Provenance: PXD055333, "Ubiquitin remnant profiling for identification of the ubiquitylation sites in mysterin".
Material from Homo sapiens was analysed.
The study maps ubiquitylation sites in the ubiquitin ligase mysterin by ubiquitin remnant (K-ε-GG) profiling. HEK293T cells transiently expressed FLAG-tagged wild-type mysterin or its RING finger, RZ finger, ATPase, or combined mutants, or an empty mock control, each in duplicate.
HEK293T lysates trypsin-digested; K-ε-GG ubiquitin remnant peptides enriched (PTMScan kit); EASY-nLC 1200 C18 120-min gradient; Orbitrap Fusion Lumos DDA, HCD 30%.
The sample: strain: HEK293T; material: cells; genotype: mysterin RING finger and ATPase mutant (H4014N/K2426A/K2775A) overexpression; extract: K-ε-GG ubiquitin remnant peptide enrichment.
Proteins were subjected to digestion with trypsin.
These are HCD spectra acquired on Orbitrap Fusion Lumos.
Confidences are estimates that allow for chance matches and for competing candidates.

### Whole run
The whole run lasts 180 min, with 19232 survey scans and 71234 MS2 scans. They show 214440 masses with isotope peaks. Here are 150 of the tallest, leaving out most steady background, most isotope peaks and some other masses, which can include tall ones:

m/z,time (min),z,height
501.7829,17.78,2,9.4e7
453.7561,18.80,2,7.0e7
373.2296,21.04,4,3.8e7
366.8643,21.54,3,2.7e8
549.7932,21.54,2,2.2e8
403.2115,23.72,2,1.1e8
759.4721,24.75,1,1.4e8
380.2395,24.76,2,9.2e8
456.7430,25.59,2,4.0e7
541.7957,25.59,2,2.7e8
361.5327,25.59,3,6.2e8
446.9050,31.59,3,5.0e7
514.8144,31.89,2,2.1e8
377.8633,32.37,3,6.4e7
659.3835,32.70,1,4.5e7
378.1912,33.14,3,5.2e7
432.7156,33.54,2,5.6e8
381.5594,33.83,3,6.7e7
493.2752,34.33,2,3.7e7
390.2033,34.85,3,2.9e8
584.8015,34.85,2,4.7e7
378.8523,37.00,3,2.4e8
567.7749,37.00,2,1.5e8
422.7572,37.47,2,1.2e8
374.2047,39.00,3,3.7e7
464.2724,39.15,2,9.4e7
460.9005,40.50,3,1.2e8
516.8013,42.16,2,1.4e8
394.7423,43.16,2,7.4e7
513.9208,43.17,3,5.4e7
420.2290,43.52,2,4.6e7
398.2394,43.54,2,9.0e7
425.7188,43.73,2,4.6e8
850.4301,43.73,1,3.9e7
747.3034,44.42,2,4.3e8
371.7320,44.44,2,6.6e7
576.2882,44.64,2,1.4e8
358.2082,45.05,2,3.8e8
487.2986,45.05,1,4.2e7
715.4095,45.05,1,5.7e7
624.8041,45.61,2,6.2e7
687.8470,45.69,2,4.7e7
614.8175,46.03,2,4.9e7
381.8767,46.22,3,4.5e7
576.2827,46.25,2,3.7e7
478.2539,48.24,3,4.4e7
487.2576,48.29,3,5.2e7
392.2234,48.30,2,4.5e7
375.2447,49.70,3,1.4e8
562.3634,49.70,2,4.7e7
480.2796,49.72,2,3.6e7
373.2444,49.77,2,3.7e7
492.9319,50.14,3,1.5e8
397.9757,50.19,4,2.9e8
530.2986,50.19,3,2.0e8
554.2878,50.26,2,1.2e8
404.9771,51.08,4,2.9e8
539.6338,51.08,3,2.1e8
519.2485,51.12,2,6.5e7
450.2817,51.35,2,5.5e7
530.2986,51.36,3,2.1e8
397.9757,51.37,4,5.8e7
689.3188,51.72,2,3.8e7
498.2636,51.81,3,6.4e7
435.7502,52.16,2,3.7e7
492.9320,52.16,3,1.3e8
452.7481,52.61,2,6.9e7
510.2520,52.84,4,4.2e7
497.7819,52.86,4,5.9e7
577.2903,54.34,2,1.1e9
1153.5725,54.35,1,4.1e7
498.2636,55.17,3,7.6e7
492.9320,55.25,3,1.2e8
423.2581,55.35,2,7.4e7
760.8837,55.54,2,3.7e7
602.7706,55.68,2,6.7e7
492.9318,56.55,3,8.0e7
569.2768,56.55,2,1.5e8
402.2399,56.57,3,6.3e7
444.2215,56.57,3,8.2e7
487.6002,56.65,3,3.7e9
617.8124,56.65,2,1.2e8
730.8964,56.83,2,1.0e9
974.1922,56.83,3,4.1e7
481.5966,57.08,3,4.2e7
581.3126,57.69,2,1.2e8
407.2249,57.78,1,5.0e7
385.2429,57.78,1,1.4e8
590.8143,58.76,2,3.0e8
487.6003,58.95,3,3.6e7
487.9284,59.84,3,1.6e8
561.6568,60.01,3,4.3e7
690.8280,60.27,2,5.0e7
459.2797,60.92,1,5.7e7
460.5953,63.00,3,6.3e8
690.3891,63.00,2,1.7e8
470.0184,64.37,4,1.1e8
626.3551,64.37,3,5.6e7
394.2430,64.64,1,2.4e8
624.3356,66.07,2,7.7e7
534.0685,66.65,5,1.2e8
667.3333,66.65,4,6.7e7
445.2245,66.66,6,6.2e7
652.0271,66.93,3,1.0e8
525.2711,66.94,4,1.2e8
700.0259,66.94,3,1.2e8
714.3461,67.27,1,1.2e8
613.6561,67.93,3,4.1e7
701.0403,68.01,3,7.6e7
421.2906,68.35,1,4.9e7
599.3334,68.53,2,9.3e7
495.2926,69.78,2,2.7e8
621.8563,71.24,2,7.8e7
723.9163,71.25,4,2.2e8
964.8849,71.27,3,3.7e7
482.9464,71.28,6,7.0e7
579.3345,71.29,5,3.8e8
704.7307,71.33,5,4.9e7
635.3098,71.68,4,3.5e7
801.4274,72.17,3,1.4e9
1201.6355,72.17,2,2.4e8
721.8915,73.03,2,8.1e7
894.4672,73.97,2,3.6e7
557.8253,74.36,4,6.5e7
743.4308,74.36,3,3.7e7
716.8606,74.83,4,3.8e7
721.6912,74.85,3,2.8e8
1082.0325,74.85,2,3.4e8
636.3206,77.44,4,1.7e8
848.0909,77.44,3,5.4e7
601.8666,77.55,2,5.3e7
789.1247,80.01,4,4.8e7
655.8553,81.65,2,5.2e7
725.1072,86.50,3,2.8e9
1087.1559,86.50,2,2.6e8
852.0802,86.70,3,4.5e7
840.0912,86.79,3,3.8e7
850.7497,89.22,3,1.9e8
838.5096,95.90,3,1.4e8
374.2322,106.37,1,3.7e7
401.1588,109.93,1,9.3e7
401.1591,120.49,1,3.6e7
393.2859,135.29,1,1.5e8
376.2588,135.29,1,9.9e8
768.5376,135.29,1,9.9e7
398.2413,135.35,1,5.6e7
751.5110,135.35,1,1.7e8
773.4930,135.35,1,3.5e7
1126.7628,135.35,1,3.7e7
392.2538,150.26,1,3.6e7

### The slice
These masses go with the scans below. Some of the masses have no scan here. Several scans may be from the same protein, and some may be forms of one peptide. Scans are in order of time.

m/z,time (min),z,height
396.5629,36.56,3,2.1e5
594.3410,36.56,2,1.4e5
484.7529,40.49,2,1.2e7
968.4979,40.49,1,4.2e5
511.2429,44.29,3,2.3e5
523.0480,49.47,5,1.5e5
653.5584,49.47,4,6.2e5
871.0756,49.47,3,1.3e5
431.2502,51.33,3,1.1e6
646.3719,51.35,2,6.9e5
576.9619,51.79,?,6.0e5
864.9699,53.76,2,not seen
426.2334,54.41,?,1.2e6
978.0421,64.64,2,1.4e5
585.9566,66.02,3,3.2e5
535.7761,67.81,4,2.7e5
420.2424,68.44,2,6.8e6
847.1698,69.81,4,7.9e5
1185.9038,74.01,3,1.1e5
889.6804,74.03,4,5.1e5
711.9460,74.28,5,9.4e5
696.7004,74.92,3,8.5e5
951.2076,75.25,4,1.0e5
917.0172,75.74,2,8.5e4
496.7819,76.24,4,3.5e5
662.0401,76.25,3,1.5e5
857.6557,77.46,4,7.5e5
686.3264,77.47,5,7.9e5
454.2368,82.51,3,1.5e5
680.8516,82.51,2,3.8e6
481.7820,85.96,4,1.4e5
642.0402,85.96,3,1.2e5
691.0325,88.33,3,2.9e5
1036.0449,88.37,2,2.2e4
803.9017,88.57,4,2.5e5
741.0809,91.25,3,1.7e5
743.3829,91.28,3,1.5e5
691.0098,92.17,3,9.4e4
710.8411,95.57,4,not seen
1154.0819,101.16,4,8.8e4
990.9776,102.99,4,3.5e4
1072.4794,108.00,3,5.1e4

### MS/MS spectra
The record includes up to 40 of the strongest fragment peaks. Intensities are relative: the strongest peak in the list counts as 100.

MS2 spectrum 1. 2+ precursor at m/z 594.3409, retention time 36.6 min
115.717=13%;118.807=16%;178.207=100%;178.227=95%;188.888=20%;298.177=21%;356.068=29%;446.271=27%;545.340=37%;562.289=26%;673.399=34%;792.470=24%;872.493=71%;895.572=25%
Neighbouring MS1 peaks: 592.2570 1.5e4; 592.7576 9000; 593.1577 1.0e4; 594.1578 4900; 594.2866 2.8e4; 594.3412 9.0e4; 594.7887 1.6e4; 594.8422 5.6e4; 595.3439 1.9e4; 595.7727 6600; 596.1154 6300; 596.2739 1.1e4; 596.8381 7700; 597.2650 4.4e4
Best candidate: TTIAQQVK(gg)GK
How sure: strong
Other possibilities: TTIAQQVKGK(gg) (very weak)
The peaks do not settle the modification site.
From: Vesicle-fusing ATPase (NSF, P46459)
Annotated peaks for the leading candidate: {"b3-H2O": 298.177, "y3": 446.271, "y4": 545.340, "y5": 673.399, "y7": 872.493}

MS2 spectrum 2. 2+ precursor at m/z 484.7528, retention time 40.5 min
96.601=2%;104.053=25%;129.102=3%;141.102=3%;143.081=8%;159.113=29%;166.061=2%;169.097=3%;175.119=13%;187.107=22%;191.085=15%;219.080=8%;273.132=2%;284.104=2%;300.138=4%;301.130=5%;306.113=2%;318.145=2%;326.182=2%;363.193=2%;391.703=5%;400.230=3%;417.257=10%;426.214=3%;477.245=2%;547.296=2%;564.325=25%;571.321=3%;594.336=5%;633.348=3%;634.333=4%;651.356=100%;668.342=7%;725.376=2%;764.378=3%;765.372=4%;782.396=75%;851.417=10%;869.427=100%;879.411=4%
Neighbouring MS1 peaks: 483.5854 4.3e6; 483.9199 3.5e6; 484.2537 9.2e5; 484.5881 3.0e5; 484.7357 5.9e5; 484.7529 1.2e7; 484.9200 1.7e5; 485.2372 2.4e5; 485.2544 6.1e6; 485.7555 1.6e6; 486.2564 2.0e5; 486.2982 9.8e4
Best candidate: VSMSFK(gg)R
How sure: very strong
From: Lysosomal-associated transmembrane protein 4A (LAPTM4A, Q15012)
Annotated peaks: {"imm M": 104.053, "a2": 159.113, "b2-H2O": 169.097, "y1": 175.119, "b2": 187.107, "internal SM-CO": 191.085, "internal SM": 219.080, "b3-H2O": 300.138, "internal SMS": 306.113, "b3": 318.145, "y4^2+": 326.182, "y5^2+": 391.703, "y2-NH3": 400.230, "y2": 417.257, "y6-H2O^2+": 426.214, "internal SFK(gg)": 477.245, "y3-NH3": 547.296, "y3": 564.325, "y4-H2O": 633.348, "y4-NH3": 634.333, "y4": 651.356, "y5-NH3": 765.372, "y5": 782.396, "y6-H2O": 851.417, "y6": 869.427}

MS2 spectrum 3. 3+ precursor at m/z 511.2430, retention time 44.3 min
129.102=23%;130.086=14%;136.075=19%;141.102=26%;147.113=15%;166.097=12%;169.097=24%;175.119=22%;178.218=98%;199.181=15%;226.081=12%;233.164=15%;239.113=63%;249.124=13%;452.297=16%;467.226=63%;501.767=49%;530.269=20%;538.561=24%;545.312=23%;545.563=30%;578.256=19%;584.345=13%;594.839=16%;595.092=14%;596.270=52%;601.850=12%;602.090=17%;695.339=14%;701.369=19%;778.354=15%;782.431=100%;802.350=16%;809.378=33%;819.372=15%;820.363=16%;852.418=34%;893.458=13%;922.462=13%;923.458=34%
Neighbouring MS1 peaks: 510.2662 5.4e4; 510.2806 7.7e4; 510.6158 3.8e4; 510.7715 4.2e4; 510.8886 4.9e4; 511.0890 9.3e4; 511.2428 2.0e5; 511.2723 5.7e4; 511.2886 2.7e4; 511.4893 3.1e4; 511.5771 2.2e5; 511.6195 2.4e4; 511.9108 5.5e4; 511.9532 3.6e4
Best candidate: not identified

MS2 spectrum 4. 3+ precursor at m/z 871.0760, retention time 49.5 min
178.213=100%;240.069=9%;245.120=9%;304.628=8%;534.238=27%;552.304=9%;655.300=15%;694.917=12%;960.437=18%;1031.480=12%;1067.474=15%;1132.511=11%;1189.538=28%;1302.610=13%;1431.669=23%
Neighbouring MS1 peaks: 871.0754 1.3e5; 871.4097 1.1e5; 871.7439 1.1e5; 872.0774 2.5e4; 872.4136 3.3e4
Best candidate: TGVHHYSGNNIELGTAC(cam)GK(gg)YYR
How sure: strong
From: Large ribosomal subunit protein eL30 (RPL30, P62888)
Annotated peaks: {"b10^2+": 534.238, "b12^2+": 655.300, "y6": 960.437, "y7": 1031.480, "b10": 1067.474, "y8": 1132.511, "y9": 1189.538, "y10": 1302.610, "y11": 1431.669}

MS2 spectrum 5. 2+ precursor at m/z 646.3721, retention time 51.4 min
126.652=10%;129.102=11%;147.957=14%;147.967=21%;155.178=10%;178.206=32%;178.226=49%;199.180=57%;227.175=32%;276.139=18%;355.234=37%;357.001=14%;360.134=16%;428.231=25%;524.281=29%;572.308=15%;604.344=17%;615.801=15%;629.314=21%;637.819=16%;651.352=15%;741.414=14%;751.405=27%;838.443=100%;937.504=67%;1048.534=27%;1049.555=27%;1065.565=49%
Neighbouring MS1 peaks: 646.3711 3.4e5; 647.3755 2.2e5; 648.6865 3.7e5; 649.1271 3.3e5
Best candidate: ILQVSFK(gg)TNK
How sure: strong
From: ELAV-like protein 1 (ELAVL1, Q15717)
Annotated peaks: {"y1-H2O": 129.102, "a2": 199.180, "b2": 227.175, "b3": 355.234, "y8-H2O^2+": 524.281, "y4": 604.344, "y5": 751.405, "y6": 838.443, "y7": 937.504, "y8-NH3": 1048.534, "y8": 1065.565}

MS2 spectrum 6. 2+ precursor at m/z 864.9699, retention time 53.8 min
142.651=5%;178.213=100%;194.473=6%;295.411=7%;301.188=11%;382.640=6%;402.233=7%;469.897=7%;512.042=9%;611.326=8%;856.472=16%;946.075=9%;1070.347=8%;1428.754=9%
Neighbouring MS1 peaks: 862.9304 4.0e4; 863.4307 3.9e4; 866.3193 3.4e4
Best candidate: KPLTSNC(cam)TIQIATPGK
How sure: weak
From: WD repeat-containing protein 43 (WDR43, Q15061), if the peptide is right
Annotated peaks: {"y3": 301.188, "y4": 402.233, "prec-NH3^2+": 856.472, "b13": 1428.754}

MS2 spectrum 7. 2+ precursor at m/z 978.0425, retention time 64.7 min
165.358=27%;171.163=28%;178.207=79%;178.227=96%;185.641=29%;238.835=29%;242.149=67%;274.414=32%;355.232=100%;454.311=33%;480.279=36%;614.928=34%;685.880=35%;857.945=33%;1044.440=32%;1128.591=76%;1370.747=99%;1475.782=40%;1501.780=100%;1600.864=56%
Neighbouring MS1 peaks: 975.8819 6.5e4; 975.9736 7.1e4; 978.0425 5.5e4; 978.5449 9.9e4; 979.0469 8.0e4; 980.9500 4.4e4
Best candidate: LQLVMK(gg)SGK(gg)YVLGYK
How sure: very weak
From: Large ribosomal subunit protein eL30 (RPL30, P62888), if the peptide is right
Annotated peaks: {"b2": 242.149, "b3": 355.232, "b4": 454.311, "y4": 480.279, "y10^2+": 685.880, "y9": 1128.591, "y10": 1370.747, "b11": 1475.782, "y11": 1501.780, "y12": 1600.864}

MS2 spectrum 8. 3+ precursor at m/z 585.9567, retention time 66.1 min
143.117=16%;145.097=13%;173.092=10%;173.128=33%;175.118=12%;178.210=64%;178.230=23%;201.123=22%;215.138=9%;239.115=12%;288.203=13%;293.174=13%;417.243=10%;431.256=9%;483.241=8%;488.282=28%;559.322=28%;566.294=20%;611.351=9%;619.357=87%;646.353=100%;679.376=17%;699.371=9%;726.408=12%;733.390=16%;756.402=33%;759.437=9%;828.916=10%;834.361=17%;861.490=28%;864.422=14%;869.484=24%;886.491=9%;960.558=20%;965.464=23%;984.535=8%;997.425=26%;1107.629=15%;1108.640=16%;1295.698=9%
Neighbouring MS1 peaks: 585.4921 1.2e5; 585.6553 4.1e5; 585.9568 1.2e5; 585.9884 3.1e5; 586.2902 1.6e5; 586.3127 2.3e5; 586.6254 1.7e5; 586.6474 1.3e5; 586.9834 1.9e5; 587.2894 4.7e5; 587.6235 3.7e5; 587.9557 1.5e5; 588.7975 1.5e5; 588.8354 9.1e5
Best candidate: not identified

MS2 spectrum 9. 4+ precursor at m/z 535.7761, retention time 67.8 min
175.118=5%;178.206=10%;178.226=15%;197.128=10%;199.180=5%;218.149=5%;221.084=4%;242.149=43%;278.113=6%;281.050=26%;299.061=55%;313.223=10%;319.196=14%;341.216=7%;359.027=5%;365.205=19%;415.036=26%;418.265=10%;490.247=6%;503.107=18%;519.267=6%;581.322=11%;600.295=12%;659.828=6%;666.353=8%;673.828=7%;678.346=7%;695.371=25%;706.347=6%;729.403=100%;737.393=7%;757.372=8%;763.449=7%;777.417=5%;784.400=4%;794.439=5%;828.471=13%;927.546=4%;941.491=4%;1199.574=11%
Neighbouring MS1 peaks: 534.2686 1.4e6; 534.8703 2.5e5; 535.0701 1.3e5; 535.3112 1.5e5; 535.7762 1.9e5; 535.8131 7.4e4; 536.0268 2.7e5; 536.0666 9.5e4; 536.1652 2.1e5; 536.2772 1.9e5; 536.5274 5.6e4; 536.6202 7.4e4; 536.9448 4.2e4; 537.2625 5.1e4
Best candidate: DK(gg)VAGHSLGYGFVNYVTAK
How sure: very strong
From: ELAV-like protein 1 (ELAVL1, Q15717)
Annotated peaks: {"y2": 218.149, "internal GYG": 278.113, "y3": 319.196, "y4": 418.265, "b9^2+": 490.247, "y14^3+": 519.267, "y5": 581.322, "b11^2+": 600.295, "y12^2+": 666.353, "b12^2+": 673.828, "y6-NH3": 678.346, "y6": 695.371, "y7-NH3": 777.417, "y7": 794.439, "y8": 941.491, "b11": 1199.574}

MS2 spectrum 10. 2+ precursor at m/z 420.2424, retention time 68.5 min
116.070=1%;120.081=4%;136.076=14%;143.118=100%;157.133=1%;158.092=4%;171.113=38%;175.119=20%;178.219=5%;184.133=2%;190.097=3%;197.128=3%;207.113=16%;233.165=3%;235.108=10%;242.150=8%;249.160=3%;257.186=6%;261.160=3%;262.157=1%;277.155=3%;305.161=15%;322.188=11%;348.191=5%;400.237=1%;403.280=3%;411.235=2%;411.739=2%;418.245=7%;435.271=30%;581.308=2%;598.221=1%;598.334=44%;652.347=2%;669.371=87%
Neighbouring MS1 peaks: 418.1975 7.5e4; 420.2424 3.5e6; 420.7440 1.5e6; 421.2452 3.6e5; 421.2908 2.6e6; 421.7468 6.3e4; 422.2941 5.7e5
Best candidate: VAAYFLR
How sure: weak
Other possibilities: VAYAFLR (very weak)
The order of two neighbouring residues is in doubt.
Annotated peaks for the leading candidate: {"imm F": 120.081, "imm Y": 136.076, "a2": 143.118, "y1-NH3": 158.092, "b2": 171.113, "y1": 175.119, "internal AY-CO": 207.113, "internal FL-CO": 233.165, "internal AY": 235.108, "b3": 242.150, "internal FL": 261.160, "prec-H2O^2+": 411.235, "y3-NH3": 418.245, "y3": 435.271, "y4-NH3": 581.308, "y4": 598.334, "y5-NH3": 652.347, "y5": 669.371}

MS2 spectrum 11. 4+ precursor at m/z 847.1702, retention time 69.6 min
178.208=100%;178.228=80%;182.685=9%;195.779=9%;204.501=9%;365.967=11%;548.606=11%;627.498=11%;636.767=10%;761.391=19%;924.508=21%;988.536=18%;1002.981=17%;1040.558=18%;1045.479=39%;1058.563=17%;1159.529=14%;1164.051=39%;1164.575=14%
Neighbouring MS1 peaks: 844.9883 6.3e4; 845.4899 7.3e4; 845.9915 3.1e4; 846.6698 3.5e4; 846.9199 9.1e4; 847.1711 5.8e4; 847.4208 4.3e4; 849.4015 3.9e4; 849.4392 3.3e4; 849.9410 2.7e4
Best candidate: none found

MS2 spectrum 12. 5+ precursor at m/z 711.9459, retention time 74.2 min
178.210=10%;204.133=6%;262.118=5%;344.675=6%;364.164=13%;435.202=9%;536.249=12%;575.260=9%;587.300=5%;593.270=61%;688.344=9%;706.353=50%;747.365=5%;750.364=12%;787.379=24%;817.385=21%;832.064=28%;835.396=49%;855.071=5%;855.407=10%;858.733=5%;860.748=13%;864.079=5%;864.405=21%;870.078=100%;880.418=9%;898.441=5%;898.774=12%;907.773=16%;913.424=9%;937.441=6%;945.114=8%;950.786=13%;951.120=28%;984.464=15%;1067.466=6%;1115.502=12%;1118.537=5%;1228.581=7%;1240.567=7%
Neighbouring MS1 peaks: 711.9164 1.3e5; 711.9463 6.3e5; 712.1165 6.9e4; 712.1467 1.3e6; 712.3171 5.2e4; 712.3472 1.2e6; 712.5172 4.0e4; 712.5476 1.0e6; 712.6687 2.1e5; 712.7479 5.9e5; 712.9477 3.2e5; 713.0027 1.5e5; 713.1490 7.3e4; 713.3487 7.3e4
Best candidate: KSEIEYYAMLAK(gg)TGVHHYSGNNIELGTAC(cam)GK
How sure: very strong
From: Large ribosomal subunit protein eL30 (RPL30, P62888)
Annotated peaks: {"y2": 204.133, "y7-H2O^2+": 344.675, "y3": 364.164, "y4": 435.202, "y5": 536.249, "y6-H2O": 575.260, "b5": 587.300, "y6": 593.270, "y7-H2O": 688.344, "y7": 706.353, "b6": 750.364, "y8-H2O": 817.385, "b21^3+": 832.064, "y8": 835.396, "b22^3+": 870.078, "b23^3+": 907.773, "b7": 913.424, "b24^3+": 950.786, "b24^3+ iso1": 951.120, "b8": 984.464, "b9": 1115.502, "b18^2+": 1118.537, "b10": 1228.581}

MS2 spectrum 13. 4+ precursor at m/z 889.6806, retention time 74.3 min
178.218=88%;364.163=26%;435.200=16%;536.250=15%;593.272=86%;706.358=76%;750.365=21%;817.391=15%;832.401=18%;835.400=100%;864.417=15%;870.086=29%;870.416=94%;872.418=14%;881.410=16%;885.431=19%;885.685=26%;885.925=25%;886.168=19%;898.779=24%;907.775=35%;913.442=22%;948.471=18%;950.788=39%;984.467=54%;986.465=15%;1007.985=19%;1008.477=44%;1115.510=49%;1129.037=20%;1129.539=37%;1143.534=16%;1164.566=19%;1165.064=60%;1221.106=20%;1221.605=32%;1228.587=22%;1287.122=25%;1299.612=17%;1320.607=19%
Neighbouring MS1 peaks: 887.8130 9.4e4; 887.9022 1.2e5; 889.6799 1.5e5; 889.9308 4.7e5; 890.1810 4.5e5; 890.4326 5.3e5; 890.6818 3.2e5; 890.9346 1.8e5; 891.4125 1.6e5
The same neutral mass as scan 12, in a different charge state and at about the same time. The peaks in common include scan 12's b23^3+, b24^3+, y3, y4, y5, y6, y7 and y8.
Best candidate: KSEIEYYAMLAK(gg)TGVHHYSGNNIELGTAC(cam)GK
How sure: very strong
From: Large ribosomal subunit protein eL30 (RPL30, P62888)
Annotated peaks: {"y3": 364.163, "y4": 435.200, "y5": 536.250, "y6": 593.272, "y7": 706.358, "b6": 750.365, "y8-H2O": 817.391, "y8": 835.400, "b22^3+": 870.086, "y16-H2O^2+": 870.416, "prec-NH3^4+": 885.431, "prec-NH3^4+ iso1": 885.685, "b23^3+": 907.775, "b7": 913.442, "y9": 948.471, "b24^3+": 950.788, "b8": 984.467, "y19^2+": 1007.985, "b9": 1115.510, "y20^2+": 1129.037, "y20^2+ iso1": 1129.539, "y21^2+": 1164.566, "y22^2+": 1221.106, "y22^2+ iso1": 1221.605, "b10": 1228.587, "b11": 1299.612, "y13": 1320.607}

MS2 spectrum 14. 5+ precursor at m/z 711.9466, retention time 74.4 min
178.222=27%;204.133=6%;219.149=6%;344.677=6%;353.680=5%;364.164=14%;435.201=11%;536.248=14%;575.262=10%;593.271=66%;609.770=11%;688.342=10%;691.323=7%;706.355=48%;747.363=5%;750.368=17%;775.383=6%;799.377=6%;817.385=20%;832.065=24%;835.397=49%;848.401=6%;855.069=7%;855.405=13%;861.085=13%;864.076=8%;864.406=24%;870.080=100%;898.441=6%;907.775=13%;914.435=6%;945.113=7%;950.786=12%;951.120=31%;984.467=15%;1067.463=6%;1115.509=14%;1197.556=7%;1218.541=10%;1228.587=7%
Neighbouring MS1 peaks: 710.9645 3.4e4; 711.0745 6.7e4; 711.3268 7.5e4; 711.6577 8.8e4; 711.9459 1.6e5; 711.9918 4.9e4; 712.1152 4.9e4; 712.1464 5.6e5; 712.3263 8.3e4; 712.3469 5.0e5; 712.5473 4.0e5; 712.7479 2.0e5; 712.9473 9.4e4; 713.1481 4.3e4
Same neutral mass as scan 13, at another charge and at about the same time. Shared peaks include scan 13's b23^3+, b24^3+, y3, y4, y5, y6, y7 and y8.
Best candidate: KSEIEYYAMLAK(gg)TGVHHYSGNNIELGTAC(cam)GK
How sure: strong
From: Large ribosomal subunit protein eL30 (RPL30, P62888)
Annotated peaks: {"y2": 204.133, "y7-H2O^2+": 344.677, "y7^2+": 353.680, "y3": 364.164, "y4": 435.201, "y5": 536.248, "y6-H2O": 575.262, "y6": 593.271, "y7-H2O": 688.342, "y7": 706.355, "b6": 750.368, "y8-H2O": 817.385, "b21^3+": 832.065, "y8": 835.397, "b22^3+": 870.080, "b23^3+": 907.775, "b24^3+": 950.786, "b24^3+ iso1": 951.120, "b8": 984.467, "b9": 1115.509, "b10": 1228.587}

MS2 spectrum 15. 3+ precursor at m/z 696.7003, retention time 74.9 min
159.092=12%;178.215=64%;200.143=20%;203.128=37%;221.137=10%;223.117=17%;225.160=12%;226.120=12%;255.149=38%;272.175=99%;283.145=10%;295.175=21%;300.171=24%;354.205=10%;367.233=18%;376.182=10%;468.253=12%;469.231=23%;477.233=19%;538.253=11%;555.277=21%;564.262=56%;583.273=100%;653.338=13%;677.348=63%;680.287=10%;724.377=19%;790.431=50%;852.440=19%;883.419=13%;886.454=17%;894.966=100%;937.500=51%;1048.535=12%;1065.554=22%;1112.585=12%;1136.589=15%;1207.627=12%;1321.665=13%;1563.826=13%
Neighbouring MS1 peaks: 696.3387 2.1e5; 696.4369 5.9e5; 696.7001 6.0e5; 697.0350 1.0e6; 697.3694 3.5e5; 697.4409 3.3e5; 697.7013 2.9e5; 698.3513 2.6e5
Best candidate: WLPQK(gg)NAAQFLLSTNDK
How sure: very strong
From: Serine/threonine-protein phosphatase 2A 55 kDa regulatory subunit B alpha isoform (PPP2R2A, P63151)
Annotated peaks: {"imm W": 159.092, "internal PQ": 226.120, "a2": 272.175, "b2": 300.171, "y3": 376.182, "internal PQK(gg)": 468.253, "y4": 477.233, "y5": 564.262, "internal PQK(gg)NA": 653.338, "y6": 677.348, "internal PQK(gg)NAA": 724.377, "y7": 790.431, "y15-NH3^2+": 886.454, "y15^2+": 894.966, "y8": 937.500, "y9-NH3": 1048.535, "y9": 1065.554, "y10": 1136.589, "y11": 1207.627, "y12": 1321.665, "y13": 1563.826}

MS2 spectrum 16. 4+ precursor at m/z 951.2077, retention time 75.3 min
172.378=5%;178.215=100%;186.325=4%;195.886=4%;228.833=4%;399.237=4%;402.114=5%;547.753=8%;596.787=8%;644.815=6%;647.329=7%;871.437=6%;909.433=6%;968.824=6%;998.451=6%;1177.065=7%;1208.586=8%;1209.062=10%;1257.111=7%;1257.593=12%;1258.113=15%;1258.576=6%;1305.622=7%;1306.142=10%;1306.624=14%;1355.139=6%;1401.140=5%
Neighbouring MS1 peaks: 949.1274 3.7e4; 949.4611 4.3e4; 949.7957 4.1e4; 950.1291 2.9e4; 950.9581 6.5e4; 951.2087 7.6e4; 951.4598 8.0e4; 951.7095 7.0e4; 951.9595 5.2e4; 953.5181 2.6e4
Best candidate: unassigned

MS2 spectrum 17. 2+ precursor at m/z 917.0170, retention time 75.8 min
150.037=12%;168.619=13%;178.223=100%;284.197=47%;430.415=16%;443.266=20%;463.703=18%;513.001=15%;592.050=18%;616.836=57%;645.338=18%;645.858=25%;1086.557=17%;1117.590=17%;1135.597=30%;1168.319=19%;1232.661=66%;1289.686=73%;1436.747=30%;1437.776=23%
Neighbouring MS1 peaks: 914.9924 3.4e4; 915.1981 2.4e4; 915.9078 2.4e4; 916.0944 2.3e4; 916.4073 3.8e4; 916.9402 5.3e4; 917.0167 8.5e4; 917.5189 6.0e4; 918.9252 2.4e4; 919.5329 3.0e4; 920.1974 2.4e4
Best candidate: GILLFGPPGTGK(gg)SYLAK
How sure: weak
Other possibilities: GILLFGPPGTGKSYLAK(gg) (weak)
The peaks do not settle the modification site.
From: Vacuolar protein sorting-associated protein 4A (VPS4A, Q9UN37) (or a close relative)
Annotated peaks for the leading candidate: {"b3": 284.197, "y11^2+": 616.836, "y12^2+": 645.338, "y10-H2O": 1117.590, "y10": 1135.597, "y11": 1232.661, "y12": 1289.686, "y13": 1436.747}

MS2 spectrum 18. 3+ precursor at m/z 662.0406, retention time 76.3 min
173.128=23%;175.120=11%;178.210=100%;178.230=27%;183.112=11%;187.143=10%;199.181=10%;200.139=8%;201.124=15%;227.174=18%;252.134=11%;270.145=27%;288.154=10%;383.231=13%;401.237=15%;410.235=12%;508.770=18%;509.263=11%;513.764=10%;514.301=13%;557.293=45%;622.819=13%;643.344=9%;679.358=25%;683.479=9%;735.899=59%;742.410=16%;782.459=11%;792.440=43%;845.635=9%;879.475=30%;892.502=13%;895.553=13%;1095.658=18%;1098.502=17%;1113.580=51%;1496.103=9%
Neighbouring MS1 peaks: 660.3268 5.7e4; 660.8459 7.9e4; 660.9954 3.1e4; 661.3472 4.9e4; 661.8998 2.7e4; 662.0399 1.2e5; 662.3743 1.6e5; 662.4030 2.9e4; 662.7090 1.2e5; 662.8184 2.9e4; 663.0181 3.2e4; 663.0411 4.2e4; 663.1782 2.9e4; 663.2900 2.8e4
Best candidate: LSSLIILMPHHVEPLER
How sure: very strong
From: Serpin H1 (SERPINH1, P50454)
Annotated peaks: {"a2": 173.128, "y1": 175.120, "b2-H2O": 183.112, "internal LI-CO": 199.181, "b2": 201.124, "internal LI": 227.174, "b3-H2O": 270.145, "b3": 288.154, "b4-H2O": 383.231, "b4": 401.237, "y8^2+": 508.770, "y4": 514.301, "y9^2+": 557.293, "y10^2+": 622.819, "y5": 643.344, "y11^2+": 679.358, "y6": 742.410, "y13^2+": 792.440, "y7": 879.475, "y15^2+": 892.502, "y9": 1113.580}

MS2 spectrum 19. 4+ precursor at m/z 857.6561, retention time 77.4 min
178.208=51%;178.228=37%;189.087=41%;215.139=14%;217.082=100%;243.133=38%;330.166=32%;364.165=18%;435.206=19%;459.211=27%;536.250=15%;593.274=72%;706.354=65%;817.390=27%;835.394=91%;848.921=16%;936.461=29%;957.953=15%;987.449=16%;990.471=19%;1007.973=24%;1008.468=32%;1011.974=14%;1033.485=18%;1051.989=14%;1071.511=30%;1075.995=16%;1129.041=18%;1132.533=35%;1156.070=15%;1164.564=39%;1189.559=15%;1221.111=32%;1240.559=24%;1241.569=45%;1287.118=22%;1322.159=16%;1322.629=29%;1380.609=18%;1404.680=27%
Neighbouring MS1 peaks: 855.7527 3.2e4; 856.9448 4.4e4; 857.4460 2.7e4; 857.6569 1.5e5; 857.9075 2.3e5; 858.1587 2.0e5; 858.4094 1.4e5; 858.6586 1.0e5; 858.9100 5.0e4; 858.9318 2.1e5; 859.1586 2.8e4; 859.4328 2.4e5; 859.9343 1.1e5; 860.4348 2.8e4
Relative to scan 12, this peptide measures about 128.10 Da lighter. Recurring here: that scan's y3, y4, y5, y6, y7 and y8. Shifted by that mass: scan 12's b5 to 459.211 (b4 here).
Best candidate: SEIEYYAMLAK(gg)TGVHHYSGNNIELGTAC(cam)GK
How sure: very strong
From: Large ribosomal subunit protein eL30 (RPL30, P62888)
Annotated peaks: {"a2": 189.087, "internal EI-CO": 215.139, "b2": 217.082, "internal EI": 243.133, "b3": 330.166, "y3": 364.165, "y4": 435.206, "b4": 459.211, "y5": 536.250, "y6": 593.274, "y7": 706.354, "y8-H2O": 817.390, "y8": 835.394, "y26^3+": 990.471, "y19^2+": 1007.973, "y19^2+ iso1": 1008.468, "y27^3+": 1033.485, "y20^2+": 1129.041, "y21^2+": 1164.564, "y22^2+": 1221.111, "b21^2+": 1240.559, "y24^2+": 1322.159}

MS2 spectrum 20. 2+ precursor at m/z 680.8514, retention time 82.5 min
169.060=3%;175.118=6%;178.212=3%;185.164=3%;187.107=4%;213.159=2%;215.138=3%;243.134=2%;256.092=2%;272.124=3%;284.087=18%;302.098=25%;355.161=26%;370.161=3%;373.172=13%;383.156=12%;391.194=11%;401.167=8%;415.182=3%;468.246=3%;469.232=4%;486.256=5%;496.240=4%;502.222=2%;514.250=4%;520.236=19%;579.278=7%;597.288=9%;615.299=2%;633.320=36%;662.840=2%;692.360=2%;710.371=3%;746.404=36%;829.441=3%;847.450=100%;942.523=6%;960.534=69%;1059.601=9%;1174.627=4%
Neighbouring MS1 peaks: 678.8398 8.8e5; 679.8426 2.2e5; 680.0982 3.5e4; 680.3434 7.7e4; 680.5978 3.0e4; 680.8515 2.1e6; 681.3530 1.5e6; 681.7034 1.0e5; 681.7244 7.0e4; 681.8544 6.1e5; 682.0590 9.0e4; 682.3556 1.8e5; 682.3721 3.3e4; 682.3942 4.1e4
Best candidate: EGDVLTLLESER
How sure: very strong
From: Small ribosomal subunit protein eS28 (RPS28, P62857)
Annotated peaks: {"b2-H2O": 169.060, "y1": 175.118, "internal VL-CO": 185.164, "internal VL": 213.159, "internal LT": 215.138, "internal LE": 243.134, "internal GDV": 272.124, "b3-H2O": 284.087, "b3": 302.098, "a4": 373.172, "b4-H2O": 383.156, "y3": 391.194, "b4": 401.167, "a5": 486.256, "b5-H2O": 496.240, "y4-H2O": 502.222, "b5": 514.250, "y4": 520.236, "b6-H2O": 597.288, "b6": 615.299, "y5": 633.320, "b7-H2O": 710.371, "y6": 746.404, "y7-H2O": 829.441, "y7": 847.450, "y8-H2O": 942.523, "y8": 960.534, "y9": 1059.601, "y10": 1174.627}

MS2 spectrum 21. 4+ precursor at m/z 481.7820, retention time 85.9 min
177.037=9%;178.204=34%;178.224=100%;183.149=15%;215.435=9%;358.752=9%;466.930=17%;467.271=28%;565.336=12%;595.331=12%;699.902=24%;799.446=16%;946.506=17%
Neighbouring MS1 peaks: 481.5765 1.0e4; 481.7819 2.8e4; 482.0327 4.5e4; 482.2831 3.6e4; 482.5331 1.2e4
Best candidate: EAVILPIK(gg)FPHLFTGK
How sure: strong
From: Vacuolar protein sorting-associated protein 4A (VPS4A, Q9UN37) (or a close relative)
Annotated peaks: {"y11^3+": 466.930, "y5": 565.336, "y11^2+": 699.902, "y7": 799.446, "y8": 946.506}

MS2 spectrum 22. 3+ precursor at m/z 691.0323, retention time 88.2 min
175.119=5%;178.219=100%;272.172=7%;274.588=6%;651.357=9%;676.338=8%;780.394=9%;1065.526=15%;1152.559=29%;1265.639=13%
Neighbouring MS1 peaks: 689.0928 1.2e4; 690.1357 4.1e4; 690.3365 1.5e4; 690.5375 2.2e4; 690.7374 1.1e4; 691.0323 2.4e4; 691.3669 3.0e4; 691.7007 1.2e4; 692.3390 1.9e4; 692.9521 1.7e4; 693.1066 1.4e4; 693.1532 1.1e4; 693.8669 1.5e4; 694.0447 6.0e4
Best candidate: NPPLAEALLSGDLEK(gg)FSR
How sure: strong
From: Protein DDI1 homolog 2 (DDI2, Q5TDH0)
Annotated peaks: {"y1": 175.119, "y4": 651.357, "y5": 780.394, "y8": 1065.526, "y9": 1152.559, "y10": 1265.639}

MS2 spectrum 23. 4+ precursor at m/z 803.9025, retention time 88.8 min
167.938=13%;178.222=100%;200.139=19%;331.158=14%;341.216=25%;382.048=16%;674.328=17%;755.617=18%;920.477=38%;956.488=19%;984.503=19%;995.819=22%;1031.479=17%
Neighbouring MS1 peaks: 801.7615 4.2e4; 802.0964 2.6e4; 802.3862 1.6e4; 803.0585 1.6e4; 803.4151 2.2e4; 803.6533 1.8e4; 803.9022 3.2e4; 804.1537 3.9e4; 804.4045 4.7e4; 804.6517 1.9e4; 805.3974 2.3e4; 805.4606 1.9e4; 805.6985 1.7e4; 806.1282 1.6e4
Best candidate: VLGRTGSQGQC(cam)TQVRVEFM(ox)DDTSRSIIR
How sure: weak
From: Small ribosomal subunit protein eS28 (RPS28, P62857), if the peptide is right
Annotated peaks: {"y15^2+": 920.477, "b10": 984.503}

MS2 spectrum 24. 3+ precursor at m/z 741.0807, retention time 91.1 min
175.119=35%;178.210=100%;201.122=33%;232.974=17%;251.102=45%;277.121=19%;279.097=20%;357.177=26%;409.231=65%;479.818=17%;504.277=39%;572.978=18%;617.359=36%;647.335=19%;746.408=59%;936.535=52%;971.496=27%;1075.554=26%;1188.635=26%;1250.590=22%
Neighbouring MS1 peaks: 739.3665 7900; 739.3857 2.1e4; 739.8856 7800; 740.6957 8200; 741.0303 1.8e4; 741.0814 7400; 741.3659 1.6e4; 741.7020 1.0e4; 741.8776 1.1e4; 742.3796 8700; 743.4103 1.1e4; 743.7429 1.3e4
Best candidate: no confident match

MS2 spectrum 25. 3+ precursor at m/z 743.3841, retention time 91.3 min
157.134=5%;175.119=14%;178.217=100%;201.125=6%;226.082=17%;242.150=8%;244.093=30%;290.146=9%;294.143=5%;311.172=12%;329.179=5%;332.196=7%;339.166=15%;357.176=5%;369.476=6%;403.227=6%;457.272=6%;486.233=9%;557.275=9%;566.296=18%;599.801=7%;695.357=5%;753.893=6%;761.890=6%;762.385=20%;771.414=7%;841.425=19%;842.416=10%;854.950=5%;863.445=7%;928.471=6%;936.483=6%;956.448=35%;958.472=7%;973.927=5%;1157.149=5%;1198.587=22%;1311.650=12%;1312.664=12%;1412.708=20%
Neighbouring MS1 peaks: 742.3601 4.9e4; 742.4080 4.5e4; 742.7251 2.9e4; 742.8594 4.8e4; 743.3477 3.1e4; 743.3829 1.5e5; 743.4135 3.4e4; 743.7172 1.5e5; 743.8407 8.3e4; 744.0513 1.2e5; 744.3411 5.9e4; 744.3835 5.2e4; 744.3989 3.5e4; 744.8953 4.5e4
Best candidate: ENIFAIQTLK(gg)DFQYIDR
How sure: very strong
From: Epsin-2 (EPN2, O95208)
Annotated peaks: {"y1": 175.119, "b2-H2O": 226.082, "internal IQ": 242.150, "b2": 244.093, "y2": 290.146, "a3": 329.179, "internal IFA": 332.196, "b3-H2O": 339.166, "b3": 357.176, "y3": 403.227, "b4-H2O": 486.233, "b5-H2O": 557.275, "y4": 566.296, "y8^2+": 599.801, "y11-H2O^2+": 761.890, "y11-NH3^2+": 762.385, "y6": 841.425, "y14^2+": 936.483, "y7": 956.448, "y8": 1198.587, "y9": 1311.650, "y9 iso1": 1312.664, "y10": 1412.708}

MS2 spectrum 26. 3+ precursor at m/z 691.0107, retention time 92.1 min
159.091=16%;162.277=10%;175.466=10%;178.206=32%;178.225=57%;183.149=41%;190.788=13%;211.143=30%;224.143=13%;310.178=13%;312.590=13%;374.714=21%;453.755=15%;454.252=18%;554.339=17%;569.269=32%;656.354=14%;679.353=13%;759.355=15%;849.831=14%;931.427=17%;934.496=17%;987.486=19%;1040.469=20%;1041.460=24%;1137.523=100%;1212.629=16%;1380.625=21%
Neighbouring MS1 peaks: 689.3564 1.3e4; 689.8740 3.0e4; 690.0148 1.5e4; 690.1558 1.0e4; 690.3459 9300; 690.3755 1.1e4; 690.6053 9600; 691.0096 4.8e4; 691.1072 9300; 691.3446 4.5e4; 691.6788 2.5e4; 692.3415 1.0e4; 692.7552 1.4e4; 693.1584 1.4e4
Best candidate: unknown

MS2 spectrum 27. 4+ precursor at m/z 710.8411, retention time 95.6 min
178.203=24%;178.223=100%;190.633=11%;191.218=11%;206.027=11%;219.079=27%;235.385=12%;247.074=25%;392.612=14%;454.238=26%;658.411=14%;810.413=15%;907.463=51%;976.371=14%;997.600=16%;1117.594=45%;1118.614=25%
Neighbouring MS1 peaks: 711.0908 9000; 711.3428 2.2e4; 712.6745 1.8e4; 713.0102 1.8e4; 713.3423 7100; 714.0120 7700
Best candidate: DMMPTRFEDLMENLPLPEYTK(gg)R
How sure: weak
From: Lysine-specific demethylase 3B (KDM3B, Q7LBC6), if the peptide is right
Annotated peaks: {"a2": 219.079, "b2": 247.074, "y6^2+": 454.238, "y5": 810.413, "y6": 907.463, "y8": 1117.594}

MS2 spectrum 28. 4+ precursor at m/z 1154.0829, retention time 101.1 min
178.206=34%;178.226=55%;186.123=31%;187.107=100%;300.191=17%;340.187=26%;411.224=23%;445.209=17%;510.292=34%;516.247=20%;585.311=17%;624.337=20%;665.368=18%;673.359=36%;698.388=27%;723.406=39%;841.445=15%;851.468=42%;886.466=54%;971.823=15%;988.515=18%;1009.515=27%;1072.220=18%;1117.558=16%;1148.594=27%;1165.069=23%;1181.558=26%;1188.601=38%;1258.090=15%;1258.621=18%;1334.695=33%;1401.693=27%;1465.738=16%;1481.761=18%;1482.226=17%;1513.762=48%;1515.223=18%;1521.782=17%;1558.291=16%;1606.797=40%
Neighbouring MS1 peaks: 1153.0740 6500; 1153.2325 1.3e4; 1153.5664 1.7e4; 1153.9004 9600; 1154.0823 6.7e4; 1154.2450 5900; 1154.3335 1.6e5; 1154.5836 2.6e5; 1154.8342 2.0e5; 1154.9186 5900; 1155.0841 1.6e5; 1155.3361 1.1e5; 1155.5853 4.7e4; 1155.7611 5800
Best candidate: NVPEIAVYPAFEAPPQYVLPTYEM(ox)AVK(gg)MPEKEPPPPYLPA
How sure: moderate
Other possibilities: NVPEIAVYPAFEAPPQYVLPTYEMAVK(gg)M(ox)PEKEPPPPYLPA (very weak)
The peaks do not settle the modification site.
From: Lysosomal-associated transmembrane protein 4A (LAPTM4A, Q15012)
Annotated peaks for the leading candidate: {"a2": 186.123, "y2": 187.107, "y3": 300.191, "internal PEI": 340.187, "internal PEIA": 411.224, "internal PAFE": 445.209, "internal PEIAV": 510.292, "internal PAFEA": 516.247, "b6": 624.337, "internal PPPPYL": 665.368, "internal PEIAVY": 673.359, "internal PPQYVL": 698.388, "b7": 723.406, "y8": 851.468, "b8": 886.466, "y12": 1334.695, "b13": 1401.693, "y13": 1465.738, "y26^2+": 1558.291, "y27^2+": 1606.797}

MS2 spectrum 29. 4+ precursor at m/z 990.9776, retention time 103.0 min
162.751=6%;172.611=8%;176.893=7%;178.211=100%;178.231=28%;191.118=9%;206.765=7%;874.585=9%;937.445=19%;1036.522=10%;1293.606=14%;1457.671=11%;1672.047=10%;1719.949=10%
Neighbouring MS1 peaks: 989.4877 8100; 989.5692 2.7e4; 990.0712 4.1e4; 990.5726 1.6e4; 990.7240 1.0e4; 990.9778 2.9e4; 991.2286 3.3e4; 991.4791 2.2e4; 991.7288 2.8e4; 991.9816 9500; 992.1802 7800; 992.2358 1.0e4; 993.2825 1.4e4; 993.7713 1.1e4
Best candidate: AFSTC(cam)SSHLTAVLMFYGSLMSMYLKPASSSSLTQEK
How sure: weak
From: Olfactory receptor 8D4 (OR8D4, Q8NGM9), if the peptide is right
Annotated peaks: {"a2": 191.118, "b17^2+": 937.445, "b23^2+": 1293.606}

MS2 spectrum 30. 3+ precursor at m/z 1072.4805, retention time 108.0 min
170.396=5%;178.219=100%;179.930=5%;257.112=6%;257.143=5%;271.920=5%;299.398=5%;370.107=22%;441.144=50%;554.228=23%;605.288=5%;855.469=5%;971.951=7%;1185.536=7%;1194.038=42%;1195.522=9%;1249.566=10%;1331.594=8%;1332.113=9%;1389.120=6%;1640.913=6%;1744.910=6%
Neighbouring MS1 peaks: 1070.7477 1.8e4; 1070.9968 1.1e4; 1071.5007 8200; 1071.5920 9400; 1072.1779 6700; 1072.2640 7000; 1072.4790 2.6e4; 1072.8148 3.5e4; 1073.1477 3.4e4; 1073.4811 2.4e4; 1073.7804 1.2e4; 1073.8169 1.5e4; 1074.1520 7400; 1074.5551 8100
Best candidate: no confident match

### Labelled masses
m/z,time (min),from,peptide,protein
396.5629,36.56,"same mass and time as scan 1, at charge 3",TTIAQQVK(gg)GK (site uncertain),NSF
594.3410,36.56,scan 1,TTIAQQVK(gg)GK (site uncertain),NSF
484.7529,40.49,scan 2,VSMSFK(gg)R,LAPTM4A
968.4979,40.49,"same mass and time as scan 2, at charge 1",VSMSFK(gg)R,LAPTM4A
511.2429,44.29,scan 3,unknown,-
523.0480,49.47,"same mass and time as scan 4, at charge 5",TGVHHYSGNNIELGTAC(cam)GK(gg)YYR,RPL30
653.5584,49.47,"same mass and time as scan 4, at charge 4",TGVHHYSGNNIELGTAC(cam)GK(gg)YYR,RPL30
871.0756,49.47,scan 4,TGVHHYSGNNIELGTAC(cam)GK(gg)YYR,RPL30
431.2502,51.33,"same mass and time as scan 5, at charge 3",ILQVSFK(gg)TNK,ELAVL1
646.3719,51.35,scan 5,ILQVSFK(gg)TNK,ELAVL1
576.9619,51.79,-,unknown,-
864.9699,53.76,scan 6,KPLTSNC(cam)TIQIATPGK (uncertain),"WDR43, if the peptide is right"
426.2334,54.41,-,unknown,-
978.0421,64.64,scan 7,LQLVMK(gg)SGK(gg)YVLGYK (only a guess),"RPL30, if the peptide is right"
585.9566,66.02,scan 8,unknown,-
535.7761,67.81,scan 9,DK(gg)VAGHSLGYGFVNYVTAK,ELAVL1
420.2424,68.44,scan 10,VAAYFLR (only a guess),-
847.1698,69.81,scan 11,unknown,-
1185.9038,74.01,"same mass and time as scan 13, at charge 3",KSEIEYYAMLAK(gg)TGVHHYSGNNIELGTAC(cam)GK,RPL30
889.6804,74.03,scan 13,KSEIEYYAMLAK(gg)TGVHHYSGNNIELGTAC(cam)GK,RPL30
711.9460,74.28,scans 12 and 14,KSEIEYYAMLAK(gg)TGVHHYSGNNIELGTAC(cam)GK,RPL30
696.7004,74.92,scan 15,WLPQK(gg)NAAQFLLSTNDK,PPP2R2A
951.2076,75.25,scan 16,unknown,-
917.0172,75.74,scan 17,GILLFGPPGTGK(gg)SYLAK (site uncertain),VPS4A (or a close relative)
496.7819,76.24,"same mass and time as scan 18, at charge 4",LSSLIILMPHHVEPLER,SERPINH1
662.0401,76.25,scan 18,LSSLIILMPHHVEPLER,SERPINH1
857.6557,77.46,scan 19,SEIEYYAMLAK(gg)TGVHHYSGNNIELGTAC(cam)GK,RPL30
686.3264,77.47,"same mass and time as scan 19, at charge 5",SEIEYYAMLAK(gg)TGVHHYSGNNIELGTAC(cam)GK,RPL30
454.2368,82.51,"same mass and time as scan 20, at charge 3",EGDVLTLLESER,RPS28
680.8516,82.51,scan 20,EGDVLTLLESER,RPS28
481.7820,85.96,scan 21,EAVILPIK(gg)FPHLFTGK,VPS4A (or a close relative)
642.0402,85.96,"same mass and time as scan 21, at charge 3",EAVILPIK(gg)FPHLFTGK,VPS4A (or a close relative)
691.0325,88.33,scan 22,NPPLAEALLSGDLEK(gg)FSR,DDI2
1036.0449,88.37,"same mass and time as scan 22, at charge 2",NPPLAEALLSGDLEK(gg)FSR,DDI2
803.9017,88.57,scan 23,VLGRTGSQGQC(cam)TQVRVEFM(ox)DDTSRSIIR (uncertain),"RPS28, if the peptide is right"
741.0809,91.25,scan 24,unknown,-
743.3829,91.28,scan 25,ENIFAIQTLK(gg)DFQYIDR,EPN2
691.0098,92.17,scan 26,unknown,-
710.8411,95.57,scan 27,DMMPTRFEDLMENLPLPEYTK(gg)R (uncertain),"KDM3B, if the peptide is right"
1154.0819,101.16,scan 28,NVPEIAVYPAFEAPPQYVLPTYEM(ox)AVK(gg)MPEKEPPPPYLPA (site uncertain),LAPTM4A
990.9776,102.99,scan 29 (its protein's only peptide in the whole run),AFSTC(cam)SSHLTAVLMFYGSLMSMYLKPASSSSLTQEK (uncertain),"OR8D4, if the peptide is right (rests on one peptide)"
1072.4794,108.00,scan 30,unknown,-

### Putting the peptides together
- Scans 2 and 28: 2 peptides of Lysosomal-associated transmembrane protein 4A (LAPTM4A, Q15012). These scans cover residues 2-8 and 194-233 of its 233 residues.
- Scans 4, 12, 13, 14 and 19: 3 peptides of Large ribosomal subunit protein eL30 (RPL30, P62888). These scans cover residues 57-90 of its 115 residues. Scan 7 may belong here too.
- Scans 5 and 9: 2 peptides of ELAV-like protein 1 (ELAVL1, Q15717). These scans cover residues 54-72 and 314-323 of its 326 residues.
- Scans 17 and 21: 2 peptides of Vacuolar protein sorting-associated protein 4A (VPS4A, Q9UN37). These scans cover residues 141-156 and 162-178 of its 437 residues. Each could also come from a close relative.